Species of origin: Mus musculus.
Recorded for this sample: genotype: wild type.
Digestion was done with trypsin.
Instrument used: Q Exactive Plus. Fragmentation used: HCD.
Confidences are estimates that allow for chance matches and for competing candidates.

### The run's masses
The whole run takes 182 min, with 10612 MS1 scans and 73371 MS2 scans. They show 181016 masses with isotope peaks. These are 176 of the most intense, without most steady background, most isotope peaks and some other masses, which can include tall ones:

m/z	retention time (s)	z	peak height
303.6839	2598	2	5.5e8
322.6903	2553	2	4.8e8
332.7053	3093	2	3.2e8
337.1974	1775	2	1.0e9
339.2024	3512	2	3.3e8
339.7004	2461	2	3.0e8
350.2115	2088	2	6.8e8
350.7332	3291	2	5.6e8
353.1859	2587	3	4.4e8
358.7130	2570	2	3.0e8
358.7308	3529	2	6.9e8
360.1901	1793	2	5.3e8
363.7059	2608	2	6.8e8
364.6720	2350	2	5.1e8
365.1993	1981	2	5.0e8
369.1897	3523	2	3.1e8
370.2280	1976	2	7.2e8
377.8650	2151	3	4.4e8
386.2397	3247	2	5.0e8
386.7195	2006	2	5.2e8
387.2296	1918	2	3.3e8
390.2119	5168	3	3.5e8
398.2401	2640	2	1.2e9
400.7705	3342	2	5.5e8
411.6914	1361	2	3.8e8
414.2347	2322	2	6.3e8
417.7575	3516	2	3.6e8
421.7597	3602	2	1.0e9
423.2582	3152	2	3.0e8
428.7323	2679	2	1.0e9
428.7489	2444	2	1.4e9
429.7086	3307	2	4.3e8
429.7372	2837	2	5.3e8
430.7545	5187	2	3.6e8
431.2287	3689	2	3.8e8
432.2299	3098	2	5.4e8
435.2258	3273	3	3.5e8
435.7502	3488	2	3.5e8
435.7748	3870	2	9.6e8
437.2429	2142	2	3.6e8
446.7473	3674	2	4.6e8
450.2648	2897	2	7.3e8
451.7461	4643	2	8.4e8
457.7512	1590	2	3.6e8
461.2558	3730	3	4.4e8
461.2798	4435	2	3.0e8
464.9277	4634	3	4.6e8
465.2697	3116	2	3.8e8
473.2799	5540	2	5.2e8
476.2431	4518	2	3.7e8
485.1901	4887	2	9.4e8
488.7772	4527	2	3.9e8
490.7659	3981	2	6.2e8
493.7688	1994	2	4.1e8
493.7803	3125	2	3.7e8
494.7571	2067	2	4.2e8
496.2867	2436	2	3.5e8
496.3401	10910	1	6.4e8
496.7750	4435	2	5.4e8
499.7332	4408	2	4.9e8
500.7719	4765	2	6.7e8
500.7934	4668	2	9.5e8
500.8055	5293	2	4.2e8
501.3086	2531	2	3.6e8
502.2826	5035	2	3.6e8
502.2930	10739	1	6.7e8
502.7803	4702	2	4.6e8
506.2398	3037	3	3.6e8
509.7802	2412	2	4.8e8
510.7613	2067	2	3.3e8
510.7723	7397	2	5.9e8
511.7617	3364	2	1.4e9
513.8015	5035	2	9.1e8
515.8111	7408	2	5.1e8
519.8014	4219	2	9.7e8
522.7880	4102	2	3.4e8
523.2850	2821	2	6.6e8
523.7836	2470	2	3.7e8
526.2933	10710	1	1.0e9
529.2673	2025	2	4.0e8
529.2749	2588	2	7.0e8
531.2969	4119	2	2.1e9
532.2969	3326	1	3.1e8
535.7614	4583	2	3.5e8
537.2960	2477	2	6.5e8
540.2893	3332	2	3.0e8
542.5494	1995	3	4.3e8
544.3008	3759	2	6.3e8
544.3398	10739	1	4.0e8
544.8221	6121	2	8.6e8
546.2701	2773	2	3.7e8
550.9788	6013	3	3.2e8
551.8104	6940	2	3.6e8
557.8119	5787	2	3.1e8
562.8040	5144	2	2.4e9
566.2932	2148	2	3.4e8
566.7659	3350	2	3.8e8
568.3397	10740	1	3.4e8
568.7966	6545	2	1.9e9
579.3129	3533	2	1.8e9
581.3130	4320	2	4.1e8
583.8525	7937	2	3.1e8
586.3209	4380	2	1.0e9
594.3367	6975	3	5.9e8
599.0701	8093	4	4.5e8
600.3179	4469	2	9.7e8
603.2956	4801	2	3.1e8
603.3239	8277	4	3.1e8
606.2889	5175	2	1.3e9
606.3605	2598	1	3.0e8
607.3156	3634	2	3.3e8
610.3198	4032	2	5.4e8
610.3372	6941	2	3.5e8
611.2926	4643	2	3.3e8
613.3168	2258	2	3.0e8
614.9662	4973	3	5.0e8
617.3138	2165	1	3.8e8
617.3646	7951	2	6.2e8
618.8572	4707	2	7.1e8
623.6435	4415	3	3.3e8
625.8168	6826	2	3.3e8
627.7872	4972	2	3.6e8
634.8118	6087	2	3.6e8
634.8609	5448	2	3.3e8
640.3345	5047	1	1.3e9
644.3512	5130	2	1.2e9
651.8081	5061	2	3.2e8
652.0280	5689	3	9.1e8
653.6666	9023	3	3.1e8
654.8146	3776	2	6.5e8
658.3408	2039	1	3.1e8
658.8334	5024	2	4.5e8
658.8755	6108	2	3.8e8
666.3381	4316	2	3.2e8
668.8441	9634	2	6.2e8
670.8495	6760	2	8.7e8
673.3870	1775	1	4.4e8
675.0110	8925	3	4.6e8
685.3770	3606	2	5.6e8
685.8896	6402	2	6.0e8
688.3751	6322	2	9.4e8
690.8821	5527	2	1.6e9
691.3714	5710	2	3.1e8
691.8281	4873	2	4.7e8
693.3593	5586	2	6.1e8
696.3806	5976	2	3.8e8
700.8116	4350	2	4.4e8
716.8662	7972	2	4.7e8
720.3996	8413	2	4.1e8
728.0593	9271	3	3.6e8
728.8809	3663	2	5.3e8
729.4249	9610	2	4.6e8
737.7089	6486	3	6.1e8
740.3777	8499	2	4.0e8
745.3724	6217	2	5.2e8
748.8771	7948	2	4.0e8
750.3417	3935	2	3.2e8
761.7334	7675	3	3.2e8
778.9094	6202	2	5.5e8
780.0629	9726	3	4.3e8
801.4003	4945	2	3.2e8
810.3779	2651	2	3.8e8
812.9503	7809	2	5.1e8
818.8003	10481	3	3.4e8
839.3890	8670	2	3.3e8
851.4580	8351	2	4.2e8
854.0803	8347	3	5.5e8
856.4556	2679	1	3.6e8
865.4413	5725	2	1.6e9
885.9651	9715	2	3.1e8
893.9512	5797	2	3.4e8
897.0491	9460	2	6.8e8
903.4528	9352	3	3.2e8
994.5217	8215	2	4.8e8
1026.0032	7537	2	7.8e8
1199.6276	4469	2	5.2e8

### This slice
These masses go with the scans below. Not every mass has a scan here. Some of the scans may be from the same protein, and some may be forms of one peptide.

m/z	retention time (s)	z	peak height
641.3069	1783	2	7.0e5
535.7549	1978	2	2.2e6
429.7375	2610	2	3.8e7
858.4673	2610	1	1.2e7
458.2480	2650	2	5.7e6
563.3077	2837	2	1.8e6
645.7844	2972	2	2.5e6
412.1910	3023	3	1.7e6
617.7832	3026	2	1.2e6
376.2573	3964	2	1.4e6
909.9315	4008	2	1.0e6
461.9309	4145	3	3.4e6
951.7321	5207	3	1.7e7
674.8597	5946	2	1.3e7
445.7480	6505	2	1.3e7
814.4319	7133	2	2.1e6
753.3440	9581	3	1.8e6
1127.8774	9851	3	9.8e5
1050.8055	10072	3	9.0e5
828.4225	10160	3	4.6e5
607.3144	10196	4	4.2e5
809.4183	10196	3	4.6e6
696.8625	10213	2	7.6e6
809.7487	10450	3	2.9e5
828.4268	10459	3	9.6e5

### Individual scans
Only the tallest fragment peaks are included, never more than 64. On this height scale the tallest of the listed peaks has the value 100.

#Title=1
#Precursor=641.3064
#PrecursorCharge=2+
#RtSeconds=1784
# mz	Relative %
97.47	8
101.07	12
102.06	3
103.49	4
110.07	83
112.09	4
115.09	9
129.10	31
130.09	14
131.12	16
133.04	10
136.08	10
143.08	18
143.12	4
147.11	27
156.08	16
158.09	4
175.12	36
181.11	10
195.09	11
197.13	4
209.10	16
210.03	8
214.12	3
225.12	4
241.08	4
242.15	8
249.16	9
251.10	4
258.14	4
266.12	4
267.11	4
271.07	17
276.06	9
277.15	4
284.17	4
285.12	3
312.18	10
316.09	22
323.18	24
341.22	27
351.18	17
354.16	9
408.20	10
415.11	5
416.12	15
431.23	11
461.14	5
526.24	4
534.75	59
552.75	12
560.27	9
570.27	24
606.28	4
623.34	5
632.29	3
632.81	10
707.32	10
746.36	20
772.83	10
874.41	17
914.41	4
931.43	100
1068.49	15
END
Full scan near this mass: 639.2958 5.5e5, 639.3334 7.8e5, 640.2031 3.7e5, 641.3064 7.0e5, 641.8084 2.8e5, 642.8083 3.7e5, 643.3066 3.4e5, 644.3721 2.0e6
Ion assignments: 931.43 y7, 110.07 imm(H), 534.75 y8^2, 175.12 y1, 323.18 a4, 570.27 y9^2, 746.36 y5, 143.08 b2, 874.41 y6, 351.18 b4, 209.10 int AH, 1068.49 y8, 101.07 imm(Q), 195.09 int HG, 431.23 y3, 408.20 b5, 181.11 int AH-CO, 560.27 y4, 115.09 a2, 914.41 y7-NH3, 158.09 y1-NH3, 266.12 int AHG, 526.24 y8-NH3^2, 112.09 imm(R-NH3), 214.12 b3, 102.06 imm(E)
Ranked matches:
#1 AAAHGQWEQQR, 0.99
From: Coiled-coil domain-containing protein 177 (Ccdc177, Q3UHB8)

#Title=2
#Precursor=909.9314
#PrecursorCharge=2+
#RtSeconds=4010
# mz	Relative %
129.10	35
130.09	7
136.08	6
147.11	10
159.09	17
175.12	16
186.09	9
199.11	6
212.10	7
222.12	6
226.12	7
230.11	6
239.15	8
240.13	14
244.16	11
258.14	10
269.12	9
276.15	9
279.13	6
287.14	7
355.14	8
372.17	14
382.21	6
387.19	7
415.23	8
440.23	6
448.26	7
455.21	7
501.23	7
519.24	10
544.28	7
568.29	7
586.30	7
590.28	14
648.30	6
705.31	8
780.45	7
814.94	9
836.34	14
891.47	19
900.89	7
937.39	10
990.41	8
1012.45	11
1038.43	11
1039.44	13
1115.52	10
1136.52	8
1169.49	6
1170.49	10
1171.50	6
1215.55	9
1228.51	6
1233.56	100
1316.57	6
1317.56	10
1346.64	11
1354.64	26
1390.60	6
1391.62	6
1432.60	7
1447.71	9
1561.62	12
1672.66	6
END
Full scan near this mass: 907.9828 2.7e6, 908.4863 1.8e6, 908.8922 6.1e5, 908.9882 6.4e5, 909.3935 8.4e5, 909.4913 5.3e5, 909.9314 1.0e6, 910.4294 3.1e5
Ion assignments: 1233.56 y12, 129.10 y1-H2O, 159.09 imm(W), 372.17 b3, 1346.64 y13, 244.16 y2, 147.11 y1, 1215.55 y12-H2O, 269.12 int GNP, 1447.71 y14, 415.23 y4, 355.14 b3-NH3, 1136.52 y11, 455.21 b4-H2O, 568.29 b5-H2O, 586.30 b5, 544.28 y5, 130.09 y1-NH3, 287.14 int GQT
Ranked matches:
#1 WGQTLPTTSSTDEGNPK, 0.99
From: Spectrin beta chain (Sptbn4, Q8VIE5)
Another precursor seems to contribute: KQEDFMTTMDANEEK [z=2] - 276.15 y2, 501.23 b4, 519.24 y4, 590.28 y5, 648.30 b5, 836.34 y7, 937.39 y8, 1038.43 y9

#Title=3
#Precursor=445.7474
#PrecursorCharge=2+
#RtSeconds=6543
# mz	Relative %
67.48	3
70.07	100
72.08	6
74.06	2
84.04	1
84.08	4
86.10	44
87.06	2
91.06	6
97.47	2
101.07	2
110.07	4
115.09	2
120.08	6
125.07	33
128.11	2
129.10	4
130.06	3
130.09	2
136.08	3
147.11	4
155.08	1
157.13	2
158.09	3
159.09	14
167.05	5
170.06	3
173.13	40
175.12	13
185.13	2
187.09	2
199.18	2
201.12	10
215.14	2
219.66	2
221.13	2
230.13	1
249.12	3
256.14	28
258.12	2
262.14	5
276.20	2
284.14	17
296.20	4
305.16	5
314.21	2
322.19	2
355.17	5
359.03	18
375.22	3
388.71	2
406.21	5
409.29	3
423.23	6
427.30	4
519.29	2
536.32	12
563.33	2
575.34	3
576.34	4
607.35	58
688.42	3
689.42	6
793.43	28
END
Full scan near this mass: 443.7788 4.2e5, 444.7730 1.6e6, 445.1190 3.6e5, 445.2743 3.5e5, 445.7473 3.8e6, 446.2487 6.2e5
Ion assignments: 70.07 imm(P), 607.35 y5, 86.10 imm(L/I), 256.14 a2, 284.14 b2, 159.09 imm(W), 175.12 y1, 536.32 y4, 423.23 y3, 120.08 imm(F), 406.21 y3-NH3, 355.17 b3, 158.09 y1-NH3, 249.12 int FT, 221.13 int FT-CO, 157.13 int AI-CO, 185.13 int AI, 74.06 imm(T), 519.29 y4-NH3
Ranked matches:
#1 WPAIFTR, 0.90
From: Hepatocyte growth factor-like protein (Mst1, P26928)

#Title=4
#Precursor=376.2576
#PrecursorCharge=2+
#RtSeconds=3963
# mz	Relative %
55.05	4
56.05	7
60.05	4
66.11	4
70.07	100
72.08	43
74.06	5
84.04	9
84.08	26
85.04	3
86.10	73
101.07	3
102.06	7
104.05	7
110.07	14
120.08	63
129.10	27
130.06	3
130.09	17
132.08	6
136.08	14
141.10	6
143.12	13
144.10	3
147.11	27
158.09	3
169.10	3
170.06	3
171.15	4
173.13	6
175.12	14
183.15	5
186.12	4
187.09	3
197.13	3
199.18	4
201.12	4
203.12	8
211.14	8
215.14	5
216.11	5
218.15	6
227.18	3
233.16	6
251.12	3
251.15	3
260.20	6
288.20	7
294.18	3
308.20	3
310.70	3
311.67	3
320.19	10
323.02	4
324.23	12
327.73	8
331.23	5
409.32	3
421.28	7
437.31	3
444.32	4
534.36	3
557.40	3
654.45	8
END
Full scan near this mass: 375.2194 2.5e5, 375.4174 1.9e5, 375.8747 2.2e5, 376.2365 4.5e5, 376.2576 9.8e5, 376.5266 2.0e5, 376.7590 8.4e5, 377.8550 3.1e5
Ion assignments: 70.07 imm(P), 86.10 imm(L/I), 147.11 y1, 129.10 y1-H2O, 84.08 imm(K-NH3), 130.09 y1-NH3, 324.23 b3, 211.14 b2, 421.28 b4, 218.15 y2, 183.15 a2, 331.23 y3, 201.12 y2-NH3, 534.36 b5, 308.20 int PIP
Ranked matches:
#1 LPIPLAK, 0.65
#2 PLIPLAK, 0.25
Two adjacent residues could be the other way round.
From: Sodium-dependent phosphate transport protein 2C (Slc34a3, Q80SU6), if the peptide is right

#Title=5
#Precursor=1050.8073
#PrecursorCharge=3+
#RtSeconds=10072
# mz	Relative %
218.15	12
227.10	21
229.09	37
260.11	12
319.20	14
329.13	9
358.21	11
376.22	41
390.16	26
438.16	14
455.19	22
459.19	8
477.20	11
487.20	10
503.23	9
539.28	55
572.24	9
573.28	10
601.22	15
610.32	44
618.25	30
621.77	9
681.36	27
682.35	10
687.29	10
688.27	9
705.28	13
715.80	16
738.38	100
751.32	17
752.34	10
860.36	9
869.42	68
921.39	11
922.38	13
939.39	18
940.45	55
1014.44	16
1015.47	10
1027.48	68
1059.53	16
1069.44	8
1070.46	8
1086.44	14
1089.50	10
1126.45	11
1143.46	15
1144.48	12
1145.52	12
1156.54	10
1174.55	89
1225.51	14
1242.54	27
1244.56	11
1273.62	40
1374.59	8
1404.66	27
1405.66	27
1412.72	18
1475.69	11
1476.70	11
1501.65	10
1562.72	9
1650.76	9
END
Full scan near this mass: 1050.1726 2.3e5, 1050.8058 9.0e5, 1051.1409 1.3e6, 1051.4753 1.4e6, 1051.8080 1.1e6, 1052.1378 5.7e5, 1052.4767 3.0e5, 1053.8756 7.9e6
Ion assignments: 738.38 y8, 1174.55 y12, 1027.48 y11, 869.42 y9, 940.45 y10, 539.28 y5, 610.32 y6, 376.22 y4, 1273.62 y13, 229.09 b2, 618.25 b5, 1405.66 y14 isotope, 1404.66 y14, 681.36 y7, 1242.54 b11, 390.16 int PEY, 455.19 b4, 227.10 int PE, 939.39 b8, 1143.46 b10, 601.22 b5-NH3, 438.16 b4-NH3, 1086.44 b9, 319.20 y3, 1225.51 b11-NH3, 705.28 b6, 260.11 int MGA, 218.15 y2, 358.21 y4-H2O, 1476.70 y15 isotope, 1475.69 y15, 1126.45 b10-NH3, 1156.54 y12-H2O, 1501.65 b14, 1562.72 y16
Ranked matches:
#1 NNPEYSSFFGVMGASSAMVFSAMGAAYGTAK, 0.99
From: V-type proton ATPase 16 kDa proteolipid subunit c (Atp6v0c, P63082)

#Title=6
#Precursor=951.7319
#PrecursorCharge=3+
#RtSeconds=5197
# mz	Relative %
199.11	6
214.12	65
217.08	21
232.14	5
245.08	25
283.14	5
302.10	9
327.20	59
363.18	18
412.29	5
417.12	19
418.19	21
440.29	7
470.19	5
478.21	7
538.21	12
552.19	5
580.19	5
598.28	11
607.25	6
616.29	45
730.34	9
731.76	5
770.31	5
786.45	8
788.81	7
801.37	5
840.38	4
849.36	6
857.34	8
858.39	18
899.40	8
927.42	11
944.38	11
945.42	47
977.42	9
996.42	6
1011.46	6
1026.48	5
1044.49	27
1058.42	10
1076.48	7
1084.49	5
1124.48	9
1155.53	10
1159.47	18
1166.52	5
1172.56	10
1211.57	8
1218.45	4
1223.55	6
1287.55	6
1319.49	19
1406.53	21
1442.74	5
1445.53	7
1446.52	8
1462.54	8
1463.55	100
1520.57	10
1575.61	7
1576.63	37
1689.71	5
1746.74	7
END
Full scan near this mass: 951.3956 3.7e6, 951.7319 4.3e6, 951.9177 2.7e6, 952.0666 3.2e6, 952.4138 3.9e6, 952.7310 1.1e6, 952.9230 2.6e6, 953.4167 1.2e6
Ion assignments: none
Ranked matches: unassigned

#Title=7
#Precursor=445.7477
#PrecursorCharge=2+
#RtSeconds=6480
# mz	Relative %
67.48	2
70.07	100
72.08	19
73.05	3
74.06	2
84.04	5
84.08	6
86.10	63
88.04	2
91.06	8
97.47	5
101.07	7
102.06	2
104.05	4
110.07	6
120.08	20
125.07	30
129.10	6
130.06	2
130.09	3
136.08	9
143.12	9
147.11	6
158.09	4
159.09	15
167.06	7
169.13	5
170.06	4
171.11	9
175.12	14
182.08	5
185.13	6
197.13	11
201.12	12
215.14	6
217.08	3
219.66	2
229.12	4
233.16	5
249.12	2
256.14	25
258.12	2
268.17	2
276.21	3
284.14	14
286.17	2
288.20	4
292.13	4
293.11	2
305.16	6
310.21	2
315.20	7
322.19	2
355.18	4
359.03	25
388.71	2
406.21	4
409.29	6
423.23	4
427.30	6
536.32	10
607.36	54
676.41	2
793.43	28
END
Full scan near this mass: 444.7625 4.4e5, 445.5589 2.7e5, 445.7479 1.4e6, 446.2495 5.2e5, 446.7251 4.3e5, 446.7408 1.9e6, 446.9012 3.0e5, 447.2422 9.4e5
Same precursor as scan 3. The peaks in common include scan 3's b2, b3, y1, y3, y4 and y5.
Ion assignments: 70.07 imm(P), 86.10 imm(L/I), 607.36 y5, 256.14 a2, 120.08 imm(F), 159.09 imm(W), 284.14 b2, 175.12 y1, 536.32 y4, 185.13 int AI, 406.21 y3-NH3, 158.09 y1-NH3, 423.23 y3, 355.18 b3, 249.12 int FT, 74.06 imm(T)
Ranked matches:
#1 WPAIFTR, 0.85
#2 none of these, 0.15
From: Hepatocyte growth factor-like protein (Mst1, P26928)

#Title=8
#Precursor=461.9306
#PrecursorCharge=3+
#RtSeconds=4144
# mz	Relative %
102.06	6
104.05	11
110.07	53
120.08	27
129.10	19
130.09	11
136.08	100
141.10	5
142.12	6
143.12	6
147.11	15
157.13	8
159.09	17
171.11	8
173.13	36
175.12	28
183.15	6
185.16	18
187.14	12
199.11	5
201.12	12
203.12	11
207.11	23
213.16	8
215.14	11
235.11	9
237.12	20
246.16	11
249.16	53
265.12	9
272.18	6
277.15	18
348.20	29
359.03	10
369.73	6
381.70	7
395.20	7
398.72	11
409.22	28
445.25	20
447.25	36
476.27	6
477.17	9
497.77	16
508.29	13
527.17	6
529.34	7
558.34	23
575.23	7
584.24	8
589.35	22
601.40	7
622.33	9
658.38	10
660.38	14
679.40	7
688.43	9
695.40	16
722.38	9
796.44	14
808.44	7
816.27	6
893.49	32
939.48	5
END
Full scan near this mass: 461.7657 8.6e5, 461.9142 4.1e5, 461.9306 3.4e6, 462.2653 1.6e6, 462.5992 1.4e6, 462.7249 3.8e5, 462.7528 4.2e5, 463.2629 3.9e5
Ion assignments: 136.08 imm(Y), 249.16 a2, 110.07 imm(H), 447.25 y8^2, 893.49 y8, 348.20 y6^2, 175.12 y1, 558.34 y5, 445.25 y4, 277.15 b2, 497.77 y9^2, 695.40 y6, 796.44 y7, 187.14 int IT-CO, 215.14 int IT, 398.72 y7^2, 246.16 y2, 171.11 int TP-CO, 808.44 b7-H2O, 199.11 int TP
Ranked matches:
#1 LYITPTHIQAAR, 0.99
From: Carnitine O-palmitoyltransferase 1, liver isoform (Cpt1a, P97742)

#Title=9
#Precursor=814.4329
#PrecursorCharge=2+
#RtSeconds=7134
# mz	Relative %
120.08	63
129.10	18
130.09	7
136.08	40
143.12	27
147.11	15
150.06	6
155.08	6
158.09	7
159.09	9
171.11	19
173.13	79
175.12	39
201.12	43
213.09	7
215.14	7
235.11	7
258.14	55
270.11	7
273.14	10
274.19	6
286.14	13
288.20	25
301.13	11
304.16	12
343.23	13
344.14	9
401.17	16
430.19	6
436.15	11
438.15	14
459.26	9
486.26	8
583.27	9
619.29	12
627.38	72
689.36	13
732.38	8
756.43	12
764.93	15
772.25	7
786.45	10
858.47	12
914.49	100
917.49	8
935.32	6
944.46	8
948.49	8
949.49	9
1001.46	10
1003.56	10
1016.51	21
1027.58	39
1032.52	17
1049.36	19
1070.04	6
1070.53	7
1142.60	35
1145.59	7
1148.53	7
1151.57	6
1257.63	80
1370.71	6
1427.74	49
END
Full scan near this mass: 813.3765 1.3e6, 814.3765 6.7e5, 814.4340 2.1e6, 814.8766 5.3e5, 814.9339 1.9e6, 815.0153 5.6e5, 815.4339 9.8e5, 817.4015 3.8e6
Ion assignments: 914.49 y8, 1257.63 y11, 173.13 a2, 627.38 y5, 258.14 b3, 1427.74 y13, 201.12 b2, 1027.58 y9, 175.12 y1, 1142.60 y10, 143.12 int GI-CO, 171.11 int GI, 401.17 int GIDD, 286.14 int GID, 756.43 y6, 304.16 y2, 344.14 int IDD, 583.27 b6-H2O, 486.26 b5, 215.14 int LT, 158.09 y1-NH3, 1370.71 y12
Ranked matches:
#1 TVGIDDLTGEPLIQ(+0.98)R, 0.99
From: GTP:AMP phosphotransferase AK3, mitochondrial (Ak3, Q9WTP7)

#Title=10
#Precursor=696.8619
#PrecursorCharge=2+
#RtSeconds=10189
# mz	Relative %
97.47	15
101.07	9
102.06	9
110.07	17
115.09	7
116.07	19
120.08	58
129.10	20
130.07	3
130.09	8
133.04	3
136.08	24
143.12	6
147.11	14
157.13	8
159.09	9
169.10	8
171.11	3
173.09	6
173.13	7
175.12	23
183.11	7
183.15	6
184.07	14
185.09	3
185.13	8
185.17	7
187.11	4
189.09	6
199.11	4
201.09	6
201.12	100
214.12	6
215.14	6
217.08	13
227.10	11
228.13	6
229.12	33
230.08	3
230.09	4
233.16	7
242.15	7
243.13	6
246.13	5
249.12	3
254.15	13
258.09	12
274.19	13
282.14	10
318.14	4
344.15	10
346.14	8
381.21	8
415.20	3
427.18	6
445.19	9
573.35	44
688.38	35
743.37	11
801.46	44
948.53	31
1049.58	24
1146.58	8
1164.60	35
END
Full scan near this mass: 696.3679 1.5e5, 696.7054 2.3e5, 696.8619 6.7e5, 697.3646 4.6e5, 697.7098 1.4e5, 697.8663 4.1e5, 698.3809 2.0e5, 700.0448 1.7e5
Ion assignments: 201.12 a2, 120.08 imm(F), 801.46 y6, 573.35 y4, 688.38 y5, 1164.60 y9, 229.12 b2, 948.53 y7, 1049.58 y8, 175.12 y1, 217.08 int DT, 274.19 y2, 344.15 b3, 445.19 b4, 159.09 imm(W), 427.18 b4-H2O, 189.09 int DT-CO, 415.20 int LDW, 249.12 int TF
Ranked matches:
#1 DLDTFLDWLVR, 0.99
From: Spectrin beta chain (Sptbn4, Q8VIE5)

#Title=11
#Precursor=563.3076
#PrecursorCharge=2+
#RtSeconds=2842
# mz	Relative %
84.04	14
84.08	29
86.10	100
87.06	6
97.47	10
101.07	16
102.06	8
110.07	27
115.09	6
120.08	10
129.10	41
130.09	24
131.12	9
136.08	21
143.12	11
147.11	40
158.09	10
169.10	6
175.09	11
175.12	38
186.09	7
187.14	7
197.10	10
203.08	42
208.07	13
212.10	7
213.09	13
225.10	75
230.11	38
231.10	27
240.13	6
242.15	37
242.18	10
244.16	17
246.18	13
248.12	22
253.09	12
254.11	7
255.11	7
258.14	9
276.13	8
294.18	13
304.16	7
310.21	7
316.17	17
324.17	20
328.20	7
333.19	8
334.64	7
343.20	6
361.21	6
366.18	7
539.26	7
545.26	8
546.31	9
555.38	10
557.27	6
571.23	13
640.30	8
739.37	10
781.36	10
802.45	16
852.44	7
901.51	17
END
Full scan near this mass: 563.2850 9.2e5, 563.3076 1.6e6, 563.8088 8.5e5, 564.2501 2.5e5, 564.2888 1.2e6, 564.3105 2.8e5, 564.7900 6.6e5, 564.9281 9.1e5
Ion assignments: 86.10 imm(L/I), 225.10 b2, 129.10 y1-H2O, 147.11 y1, 84.08 imm(K-NH3), 110.07 imm(H), 130.09 y1-NH3, 324.17 b3, 901.51 y8, 802.45 y7, 571.23 b5, 246.18 y2, 555.38 y5, 197.10 a2, 781.36 b7, 334.64 b6^2, 310.21 int PLV
Ranked matches:
#1 SHVSC(+57.02)PLVVK, 0.99
From: Astrotactin-1 (Astn1, Q61137)

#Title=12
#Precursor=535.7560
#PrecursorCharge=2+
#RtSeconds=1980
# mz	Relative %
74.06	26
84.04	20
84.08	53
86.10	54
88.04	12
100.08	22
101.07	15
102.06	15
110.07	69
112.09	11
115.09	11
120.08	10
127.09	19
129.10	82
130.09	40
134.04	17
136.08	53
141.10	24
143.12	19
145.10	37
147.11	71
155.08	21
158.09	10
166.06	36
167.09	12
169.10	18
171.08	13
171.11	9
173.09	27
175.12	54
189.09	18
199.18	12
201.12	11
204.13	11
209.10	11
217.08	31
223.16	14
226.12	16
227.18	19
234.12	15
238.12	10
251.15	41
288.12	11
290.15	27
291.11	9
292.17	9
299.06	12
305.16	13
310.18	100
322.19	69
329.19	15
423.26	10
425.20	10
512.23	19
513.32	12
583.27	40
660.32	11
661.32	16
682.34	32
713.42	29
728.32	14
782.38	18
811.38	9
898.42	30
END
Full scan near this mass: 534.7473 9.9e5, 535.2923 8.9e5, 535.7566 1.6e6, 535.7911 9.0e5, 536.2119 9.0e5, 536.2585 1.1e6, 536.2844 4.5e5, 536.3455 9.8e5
Ion assignments: 310.18 y2, 129.10 y1-H2O, 147.11 y1, 84.08 imm(K-NH3), 136.08 imm(Y), 130.09 y1-NH3, 583.27 y5, 145.10 a2, 682.34 y6, 898.42 y8, 173.09 b2, 74.06 imm(T), 155.08 b2-H2O, 84.04 imm(E-H2O), 512.23 y4, 102.06 imm(E), 88.04 imm(D), 425.20 y3, 811.38 y7, 292.17 y2-H2O
Ranked matches:
#1 ATSEVASDYK, 0.99
From: Spectrin beta chain (Sptbn4, Q8VIE5)

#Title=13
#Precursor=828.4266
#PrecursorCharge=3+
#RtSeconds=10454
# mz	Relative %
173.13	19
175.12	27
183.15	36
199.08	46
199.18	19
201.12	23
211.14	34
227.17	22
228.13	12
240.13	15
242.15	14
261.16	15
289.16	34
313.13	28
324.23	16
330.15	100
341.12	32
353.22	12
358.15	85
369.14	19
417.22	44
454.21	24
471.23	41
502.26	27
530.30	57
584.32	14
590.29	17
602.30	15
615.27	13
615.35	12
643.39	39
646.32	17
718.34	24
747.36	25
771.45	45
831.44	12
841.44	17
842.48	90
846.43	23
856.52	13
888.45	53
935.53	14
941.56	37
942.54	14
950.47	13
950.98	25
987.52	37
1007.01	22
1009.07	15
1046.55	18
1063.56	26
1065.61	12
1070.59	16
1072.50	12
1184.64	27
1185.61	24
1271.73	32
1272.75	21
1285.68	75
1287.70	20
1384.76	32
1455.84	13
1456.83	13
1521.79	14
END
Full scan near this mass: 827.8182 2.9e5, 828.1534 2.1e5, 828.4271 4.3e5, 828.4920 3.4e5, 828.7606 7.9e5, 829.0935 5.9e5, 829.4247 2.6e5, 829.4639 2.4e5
Ion assignments: 330.15 a2, 842.48 y8, 358.15 b2, 1285.68 y12, 530.30 y5, 771.45 y7, 417.22 y4, 471.23 b3, 643.39 y6, 941.56 y9, 289.16 y3, 341.12 b2-NH3, 1384.76 y13, 1184.64 y11, 175.12 y1, 1063.56 y19^2, 950.98 y17^2 isotope, 454.21 b3-NH3, 201.12 int VT, 1007.01 y18^2, 227.17 int LL, 369.14 int AC(+57.02)H, 173.13 int VT-CO, 199.18 int LL-CO, 1070.59 y10, 261.16 int LF, 242.15 int QL, 584.32 b4, 1521.79 y14, 950.47 y17^2
Ranked matches:
#1 (+57.02)-NWLLFAC(+57.02)HVTNEVAQLIQGGR, 0.60
#2 none of these, 0.40
From: Mitochondrial pyruvate carrier 1 (Mpc1, P63030), if the peptide is right

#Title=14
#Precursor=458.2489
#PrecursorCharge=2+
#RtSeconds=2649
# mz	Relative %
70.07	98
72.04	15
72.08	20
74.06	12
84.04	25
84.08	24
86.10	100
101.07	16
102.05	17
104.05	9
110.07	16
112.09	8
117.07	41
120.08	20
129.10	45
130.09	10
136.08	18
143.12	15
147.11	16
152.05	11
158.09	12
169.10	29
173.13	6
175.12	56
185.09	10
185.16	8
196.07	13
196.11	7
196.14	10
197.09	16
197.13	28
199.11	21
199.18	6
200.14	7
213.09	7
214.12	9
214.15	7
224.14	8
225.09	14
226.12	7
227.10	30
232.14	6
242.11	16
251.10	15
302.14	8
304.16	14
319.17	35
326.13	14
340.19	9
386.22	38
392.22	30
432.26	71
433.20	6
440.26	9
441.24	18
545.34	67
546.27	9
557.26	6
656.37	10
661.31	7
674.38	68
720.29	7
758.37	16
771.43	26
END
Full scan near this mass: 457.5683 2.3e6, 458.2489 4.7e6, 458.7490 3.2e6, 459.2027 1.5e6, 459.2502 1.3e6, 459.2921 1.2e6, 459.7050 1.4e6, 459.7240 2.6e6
Ion assignments: 86.10 imm(L/I), 70.07 imm(P), 432.26 y4, 674.38 y6, 545.34 y5, 175.12 y1, 117.07 a1, 386.22 y7^2, 319.17 y3, 227.10 int PE, 771.43 y7, 84.04 imm(E-H2O), 199.11 int PE-CO, 102.05 imm(E), 242.11 b2, 158.09 y1-NH3, 656.37 y6-H2O, 214.12 a2, 340.19 int PEI, 112.09 imm(R-NH3), 302.14 y3-NH3, 232.14 y2
Ranked matches:
#1 (+57.02)-SPEIISGR, 0.85
#2 none of these, 0.15
From: Mitochondrial pyruvate carrier 1 (Mpc1, P63030)

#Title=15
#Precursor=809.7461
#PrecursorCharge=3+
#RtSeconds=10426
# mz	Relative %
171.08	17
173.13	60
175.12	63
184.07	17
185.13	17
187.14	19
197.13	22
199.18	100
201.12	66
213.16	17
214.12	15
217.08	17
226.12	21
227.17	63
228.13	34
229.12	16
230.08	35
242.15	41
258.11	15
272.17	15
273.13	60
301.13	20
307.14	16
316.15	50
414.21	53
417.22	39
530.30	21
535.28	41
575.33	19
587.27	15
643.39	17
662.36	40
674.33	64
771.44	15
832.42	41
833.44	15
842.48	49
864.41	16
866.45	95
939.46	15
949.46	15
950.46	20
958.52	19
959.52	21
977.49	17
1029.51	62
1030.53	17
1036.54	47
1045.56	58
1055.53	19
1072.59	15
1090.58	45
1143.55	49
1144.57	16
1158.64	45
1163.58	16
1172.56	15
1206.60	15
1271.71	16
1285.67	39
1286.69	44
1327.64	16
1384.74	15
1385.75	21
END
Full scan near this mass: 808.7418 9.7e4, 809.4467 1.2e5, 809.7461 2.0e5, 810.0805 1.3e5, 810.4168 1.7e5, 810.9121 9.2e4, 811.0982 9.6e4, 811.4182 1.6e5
Ion assignments: 175.12 y1, 273.13 a2, 414.21 b3, 842.48 y8, 832.42 y15-H2O^2, 1285.67 y12, 417.22 y4, 530.30 y5, 1385.75 y13 isotope, 301.13 b2, 950.46 y17^2, 643.39 y6, 771.44 y7, 1384.74 y13
Ranked matches:
#1 NWLLFAC(+57.02)HVTNEVAQLIQGGR picked at isotope +1, 0.55
#2 NWLLFAC(+57.02)HVTN(+0.98)EVAQLIQGGR, 0.05
#3 none of these, 0.40
The extra dalton could be deamidation or an isotope peak.
From: Mitochondrial pyruvate carrier 1 (Mpc1, P63030), if the peptide is right
Another precursor seems to contribute: TVDIGVVTAEDALNYGFSGVMLR [z=3] - 201.12 b2, 316.15 b3, 575.33 y5, 662.36 y6, 866.45 y8, 1029.51 y9, 1143.55 y10

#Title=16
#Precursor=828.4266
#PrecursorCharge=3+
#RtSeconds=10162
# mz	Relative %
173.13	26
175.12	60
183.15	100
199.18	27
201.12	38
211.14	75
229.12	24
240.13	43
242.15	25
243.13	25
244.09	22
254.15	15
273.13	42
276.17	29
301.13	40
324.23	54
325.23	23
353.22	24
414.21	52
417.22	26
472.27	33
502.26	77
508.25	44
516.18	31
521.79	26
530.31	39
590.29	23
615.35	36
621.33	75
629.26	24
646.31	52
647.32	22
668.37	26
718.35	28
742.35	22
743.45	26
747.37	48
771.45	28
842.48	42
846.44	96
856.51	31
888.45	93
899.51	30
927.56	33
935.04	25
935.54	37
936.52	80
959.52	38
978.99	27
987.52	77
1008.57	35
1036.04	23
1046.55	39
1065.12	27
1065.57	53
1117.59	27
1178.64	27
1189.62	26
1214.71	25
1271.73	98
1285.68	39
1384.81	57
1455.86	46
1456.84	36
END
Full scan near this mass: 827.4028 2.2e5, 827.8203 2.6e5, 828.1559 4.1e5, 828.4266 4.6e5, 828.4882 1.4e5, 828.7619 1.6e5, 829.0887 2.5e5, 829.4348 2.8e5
Ion assignments: 175.12 y1, 414.21 b3, 273.13 a2, 842.48 y8, 301.13 b2, 530.31 y5, 1285.68 y12, 771.45 y7, 978.99 y17^2, 417.22 y4
Ranked matches:
#1 NWLLFAC(+57.02)H(+57.02)VTNEVAQLIQGGR, 0.40
#2 none of these, 0.60
From: Mitochondrial pyruvate carrier 1 (Mpc1, P63030), if the peptide is right

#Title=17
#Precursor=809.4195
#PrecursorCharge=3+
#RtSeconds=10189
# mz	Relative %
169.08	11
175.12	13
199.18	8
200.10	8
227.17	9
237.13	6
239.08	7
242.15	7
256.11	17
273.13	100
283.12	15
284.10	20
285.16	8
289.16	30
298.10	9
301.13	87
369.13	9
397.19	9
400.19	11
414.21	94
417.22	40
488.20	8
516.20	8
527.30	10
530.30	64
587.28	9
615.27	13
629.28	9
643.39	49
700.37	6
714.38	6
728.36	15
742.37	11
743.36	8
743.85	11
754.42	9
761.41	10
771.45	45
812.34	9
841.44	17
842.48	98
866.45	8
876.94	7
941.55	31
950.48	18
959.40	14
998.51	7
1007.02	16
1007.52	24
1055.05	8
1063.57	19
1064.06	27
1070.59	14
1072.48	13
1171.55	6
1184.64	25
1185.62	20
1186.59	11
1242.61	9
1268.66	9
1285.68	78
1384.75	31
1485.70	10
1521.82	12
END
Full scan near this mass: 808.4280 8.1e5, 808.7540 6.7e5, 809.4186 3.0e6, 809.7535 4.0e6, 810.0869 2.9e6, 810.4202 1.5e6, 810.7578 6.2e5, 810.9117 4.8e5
Ion assignments: 273.13 a2, 842.48 y8, 414.21 b3, 301.13 b2, 1285.68 y12, 530.30 y5, 643.39 y6, 771.45 y7, 417.22 y4, 941.55 y9, 1384.75 y13, 289.16 y3, 1064.06 y19^2 isotope, 1184.64 y11, 1007.52 y18^2 isotope, 284.10 b2-NH3, 1063.57 y19^2, 950.48 y17^2, 1007.02 y18^2, 283.12 b2-H2O, 1070.59 y10, 175.12 y1, 1521.82 y14, 400.19 y4-NH3, 761.41 y14^2, 527.30 b4, 1485.70 b12, 298.10 int C(+57.02)H, 754.42 y7-NH3, 1242.61 b10, 1268.66 y12-NH3, 397.19 b3-NH3, 369.13 int AC(+57.02)H, 227.17 int LL, 199.18 int LL-CO, 1055.05 y19-NH3^2, 200.10 int AQ, 998.51 y18-NH3^2, 242.15 int QL, 876.94 y16^2, 237.13 int HV
Ranked matches:
#1 NWLLFAC(+57.02)HVTNEVAQLIQGGR, 0.99
From: Mitochondrial pyruvate carrier 1 (Mpc1, P63030)

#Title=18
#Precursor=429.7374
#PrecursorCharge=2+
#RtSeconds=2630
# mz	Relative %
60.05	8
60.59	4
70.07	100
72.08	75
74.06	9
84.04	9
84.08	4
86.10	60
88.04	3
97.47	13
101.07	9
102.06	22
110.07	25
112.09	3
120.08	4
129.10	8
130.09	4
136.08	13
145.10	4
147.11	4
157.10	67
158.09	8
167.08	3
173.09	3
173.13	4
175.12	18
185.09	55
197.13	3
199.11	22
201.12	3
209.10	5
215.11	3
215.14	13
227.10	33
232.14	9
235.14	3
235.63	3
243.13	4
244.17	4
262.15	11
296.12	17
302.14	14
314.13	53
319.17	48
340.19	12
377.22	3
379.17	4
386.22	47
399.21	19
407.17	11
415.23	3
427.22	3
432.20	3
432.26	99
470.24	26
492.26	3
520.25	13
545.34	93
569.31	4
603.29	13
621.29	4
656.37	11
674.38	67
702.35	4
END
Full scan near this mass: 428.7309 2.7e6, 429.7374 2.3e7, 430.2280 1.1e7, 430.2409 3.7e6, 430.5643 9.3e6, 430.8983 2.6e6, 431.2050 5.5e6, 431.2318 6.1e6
Relative to scan 14, the neutral mass is about 57.02 Da lighter. The peaks in common include scan 14's y1, y2, y3, y4, y5, y6 and y7^2. Moved by the same mass: that scan's b2 to 185.09.
Ion assignments: 70.07 imm(P), 432.26 y4, 545.34 y5, 157.10 a2, 674.38 y6, 86.10 imm(L/I), 185.09 b2, 314.13 b3, 319.17 y3, 386.22 y7^2, 227.10 int PE, 102.06 imm(E), 199.11 int PE-CO, 175.12 y1, 296.12 b3-H2O, 302.14 y3-NH3, 215.14 int EI-CO, 340.19 int PEI, 656.37 y6-H2O, 84.04 imm(E-H2O), 232.14 y2, 60.05 a1, 158.09 y1-NH3, 243.13 int EI, 173.13 int IS-CO, 427.22 b4, 377.22 y7-H2O^2, 201.12 int IS, 215.11 y2-NH3, 167.08 b2-H2O, 112.09 imm(R-NH3), 415.23 y4-NH3
Ranked matches:
#1 SPEIISGR, 0.99
From: Mitochondrial pyruvate carrier 1 (Mpc1, P63030)

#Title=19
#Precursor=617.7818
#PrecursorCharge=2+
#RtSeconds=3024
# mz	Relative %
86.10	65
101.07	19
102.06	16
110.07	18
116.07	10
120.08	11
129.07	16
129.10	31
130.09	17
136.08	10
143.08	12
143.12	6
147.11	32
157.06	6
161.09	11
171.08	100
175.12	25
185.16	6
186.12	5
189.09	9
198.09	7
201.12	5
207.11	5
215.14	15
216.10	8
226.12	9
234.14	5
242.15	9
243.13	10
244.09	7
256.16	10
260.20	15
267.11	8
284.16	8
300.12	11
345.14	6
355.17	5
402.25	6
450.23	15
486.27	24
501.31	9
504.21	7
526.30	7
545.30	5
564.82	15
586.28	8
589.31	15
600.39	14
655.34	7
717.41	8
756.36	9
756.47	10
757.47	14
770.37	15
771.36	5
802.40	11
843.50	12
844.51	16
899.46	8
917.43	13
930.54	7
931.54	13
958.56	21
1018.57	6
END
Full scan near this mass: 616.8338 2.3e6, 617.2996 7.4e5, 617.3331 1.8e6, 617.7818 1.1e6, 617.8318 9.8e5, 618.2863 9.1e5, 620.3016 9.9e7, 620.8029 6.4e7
Ion assignments: 171.08 b2-H2O, 86.10 imm(L/I), 147.11 y1, 129.10 y1-H2O, 110.07 imm(H), 130.09 y1-NH3, 102.06 imm(E), 260.20 y2, 770.37 y6, 917.43 y7, 120.08 imm(F), 161.09 a2, 300.12 b3-H2O, 189.09 b2, 655.34 y5, 526.30 y4
Ranked matches:
#1 STEFN(+0.98)EHELK, 0.99
From: Visinin-like protein 1 (Vsnl1, P62761)

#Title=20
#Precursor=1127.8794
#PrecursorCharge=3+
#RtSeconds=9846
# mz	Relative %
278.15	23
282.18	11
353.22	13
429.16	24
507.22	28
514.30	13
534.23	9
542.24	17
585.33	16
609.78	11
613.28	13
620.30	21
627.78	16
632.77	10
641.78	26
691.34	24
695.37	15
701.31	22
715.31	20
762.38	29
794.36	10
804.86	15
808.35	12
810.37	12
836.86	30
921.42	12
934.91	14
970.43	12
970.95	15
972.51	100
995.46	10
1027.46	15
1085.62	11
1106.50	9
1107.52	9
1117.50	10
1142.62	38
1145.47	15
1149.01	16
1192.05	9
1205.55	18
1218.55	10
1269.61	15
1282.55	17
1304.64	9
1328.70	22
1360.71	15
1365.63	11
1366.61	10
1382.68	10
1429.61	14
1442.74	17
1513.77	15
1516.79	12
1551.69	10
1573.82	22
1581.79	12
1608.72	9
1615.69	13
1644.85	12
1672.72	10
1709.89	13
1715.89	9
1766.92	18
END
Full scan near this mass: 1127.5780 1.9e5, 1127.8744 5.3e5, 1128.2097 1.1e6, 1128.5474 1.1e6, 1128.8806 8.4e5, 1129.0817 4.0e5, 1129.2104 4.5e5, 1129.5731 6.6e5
Ion assignments: 972.51 y9, 1142.62 y11, 836.86 b13^2, 762.38 y7, 507.22 y4, 641.78 b10^2, 691.34 y6, 278.15 y2, 1328.70 y12, 620.30 y5, 715.31 b11^2, 1205.55 b20^2, 1766.92 y17, 1442.74 y13, 1282.55 b10, 1149.01 b19^2, 1145.47 b9, 1513.77 y14, 1027.46 b17^2, 934.91 b15^2, 1429.61 b11, 353.22 int PIAA, 1709.89 y16, 1615.69 b12, 808.35 b12^2, 970.43 b16^2, 810.37 b6, 282.18 int PIA, 632.77 b10-H2O^2, 1672.72 b13, 1218.55 b10-CH4SO, 1551.69 b12-CH4SO, 1608.72 b13-CH4SO, 534.23 b4
Ranked matches:
#1 DFRDYLM(+15.99)STHFWGPVANWGLPIAAINDMK, 0.99
From: Mitochondrial pyruvate carrier 1 (Mpc1, P63030)

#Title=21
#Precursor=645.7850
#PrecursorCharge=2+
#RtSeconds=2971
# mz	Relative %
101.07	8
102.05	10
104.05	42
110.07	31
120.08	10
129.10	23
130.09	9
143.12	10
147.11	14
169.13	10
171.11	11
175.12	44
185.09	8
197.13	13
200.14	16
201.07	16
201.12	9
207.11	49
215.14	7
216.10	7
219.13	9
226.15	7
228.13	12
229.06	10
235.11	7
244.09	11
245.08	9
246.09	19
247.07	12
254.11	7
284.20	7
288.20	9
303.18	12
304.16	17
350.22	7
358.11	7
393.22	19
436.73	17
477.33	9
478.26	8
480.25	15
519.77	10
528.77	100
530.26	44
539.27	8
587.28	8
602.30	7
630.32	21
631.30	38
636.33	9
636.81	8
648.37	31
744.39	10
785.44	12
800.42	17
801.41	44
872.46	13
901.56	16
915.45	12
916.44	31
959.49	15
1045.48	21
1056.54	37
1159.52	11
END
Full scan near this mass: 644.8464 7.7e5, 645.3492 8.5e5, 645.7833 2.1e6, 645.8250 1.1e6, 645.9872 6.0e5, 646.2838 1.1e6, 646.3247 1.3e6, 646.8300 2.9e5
Ion assignments: 530.26 y4, 175.12 y1, 801.41 y7, 104.05 imm(M), 631.30 y5, 916.44 y8, 1045.48 y9, 246.09 b2, 304.16 y2, 1159.52 y10, 744.39 y6, 229.06 b2-NH3, 102.05 imm(E), 358.11 b3-NH3
Ranked matches:
#1 MNEDGLTPEQ(+0.98)R, 0.95
From: Visinin-like protein 1 (Vsnl1, P62761)

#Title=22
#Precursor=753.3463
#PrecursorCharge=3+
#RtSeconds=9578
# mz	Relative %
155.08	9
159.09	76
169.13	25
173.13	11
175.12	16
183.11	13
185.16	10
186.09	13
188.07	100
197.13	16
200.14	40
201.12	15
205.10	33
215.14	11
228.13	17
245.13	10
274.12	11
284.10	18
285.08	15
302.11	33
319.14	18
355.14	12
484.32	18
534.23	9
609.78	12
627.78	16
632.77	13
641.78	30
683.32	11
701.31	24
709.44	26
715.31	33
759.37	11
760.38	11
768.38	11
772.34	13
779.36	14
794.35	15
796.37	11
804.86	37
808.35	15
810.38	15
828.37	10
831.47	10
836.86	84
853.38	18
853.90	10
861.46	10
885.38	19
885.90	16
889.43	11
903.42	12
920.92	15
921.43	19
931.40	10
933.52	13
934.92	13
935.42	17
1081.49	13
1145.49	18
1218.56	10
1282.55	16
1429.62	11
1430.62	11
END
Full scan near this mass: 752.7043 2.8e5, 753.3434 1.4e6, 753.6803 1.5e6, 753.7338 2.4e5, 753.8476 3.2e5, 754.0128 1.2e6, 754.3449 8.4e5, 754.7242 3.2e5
Relative to scan 20, the neutral mass is about 1123.60 Da lighter. Shared peaks include that scan's b9, b10, b10^2, b11, b11^2, b12^2, b13^2 and b15^2. Moved by the same mass: that scan's y12 to 205.10 (y1 here), y13 to 319.14 (y2 here).
Ion assignments: 836.86 b13^2, 159.09 imm(W), 715.31 b11^2, 205.10 y1, 302.11 y2-NH3, 641.78 b10^2, 885.38 b14^2, 1145.49 b9, 319.14 y2, 935.42 b15^2 isotope, 1282.55 b10, 810.38 b6, 808.35 b12^2, 632.77 b10-H2O^2, 1081.49 b9-CH4SO, 934.92 b15^2, 1430.62 y12-H2O, 1429.62 b11, 1218.56 b10-CH4SO, 853.90 y14-H2O^2, 534.23 b4
Ranked matches:
#1 DFRDYLM(+15.99)STHFWGPVANW, 0.99
From: Mitochondrial pyruvate carrier 1 (Mpc1, P63030)

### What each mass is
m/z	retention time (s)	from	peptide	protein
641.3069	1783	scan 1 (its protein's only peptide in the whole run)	AAAHGQWEQQR	Ccdc177 (rests on one peptide)
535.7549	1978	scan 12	ATSEVASDYK	Sptbn4
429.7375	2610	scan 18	SPEIISGR	Mpc1
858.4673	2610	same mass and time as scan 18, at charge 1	SPEIISGR	Mpc1
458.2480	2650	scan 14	(+57.02)-SPEIISGR	Mpc1
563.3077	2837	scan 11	SHVSC(+57.02)PLVVK	Astn1
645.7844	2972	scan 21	MNEDGLTPEQ(+0.98)R	Vsnl1
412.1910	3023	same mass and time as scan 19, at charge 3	STEFN(+0.98)EHELK	Vsnl1
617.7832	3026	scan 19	STEFN(+0.98)EHELK	Vsnl1
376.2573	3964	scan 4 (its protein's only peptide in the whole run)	LPIPLAK (uncertain)	Slc34a3, if the peptide is right (rests on one peptide)
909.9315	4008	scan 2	WGQTLPTTSSTDEGNPK	Sptbn4
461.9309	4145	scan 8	LYITPTHIQAAR	Cpt1a
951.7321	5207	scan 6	no label	-
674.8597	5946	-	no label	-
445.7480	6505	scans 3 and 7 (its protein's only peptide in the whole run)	WPAIFTR	Mst1 (rests on one peptide)
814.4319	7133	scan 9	TVGIDDLTGEPLIQ(+0.98)R	Ak3
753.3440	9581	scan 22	DFRDYLM(+15.99)STHFWGPVANW	Mpc1
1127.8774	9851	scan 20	DFRDYLM(+15.99)STHFWGPVANWGLPIAAINDMK	Mpc1
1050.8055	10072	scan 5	NNPEYSSFFGVMGASSAMVFSAMGAAYGTAK	Atp6v0c
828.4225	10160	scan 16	NWLLFAC(+57.02)H(+57.02)VTNEVAQLIQGGR (only a guess)	Mpc1, if the peptide is right
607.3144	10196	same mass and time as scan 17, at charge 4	NWLLFAC(+57.02)HVTNEVAQLIQGGR	Mpc1
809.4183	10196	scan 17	NWLLFAC(+57.02)HVTNEVAQLIQGGR	Mpc1
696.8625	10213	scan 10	DLDTFLDWLVR	Sptbn4
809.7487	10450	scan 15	NWLLFAC(+57.02)HVTNEVAQLIQGGR picked at isotope +1 (uncertain)	Mpc1, if the peptide is right
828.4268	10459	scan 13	(+57.02)-NWLLFAC(+57.02)HVTNEVAQLIQGGR (uncertain)	Mpc1, if the peptide is right

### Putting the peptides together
- Scans 2, 10 and 12: 3 peptides of Spectrin beta chain (Sptbn4, Q8VIE5). These scans cover residues 1092-1102, 2477-2486 and 2532-2548 of its 2561 residues.
- Scans 14, 17, 18, 20 and 22: 4 peptides of Mitochondrial pyruvate carrier 1 (Mpc1, P63030). These scans cover residues 17-45, 47-54 and 77-97 of its 109 residues. Scans 13, 15 and 16 may belong here too.
- Scans 19 and 21: 2 peptides of Visinin-like protein 1 (Vsnl1, P62761). These scans cover residues 19-28 and 140-150 of its 191 residues.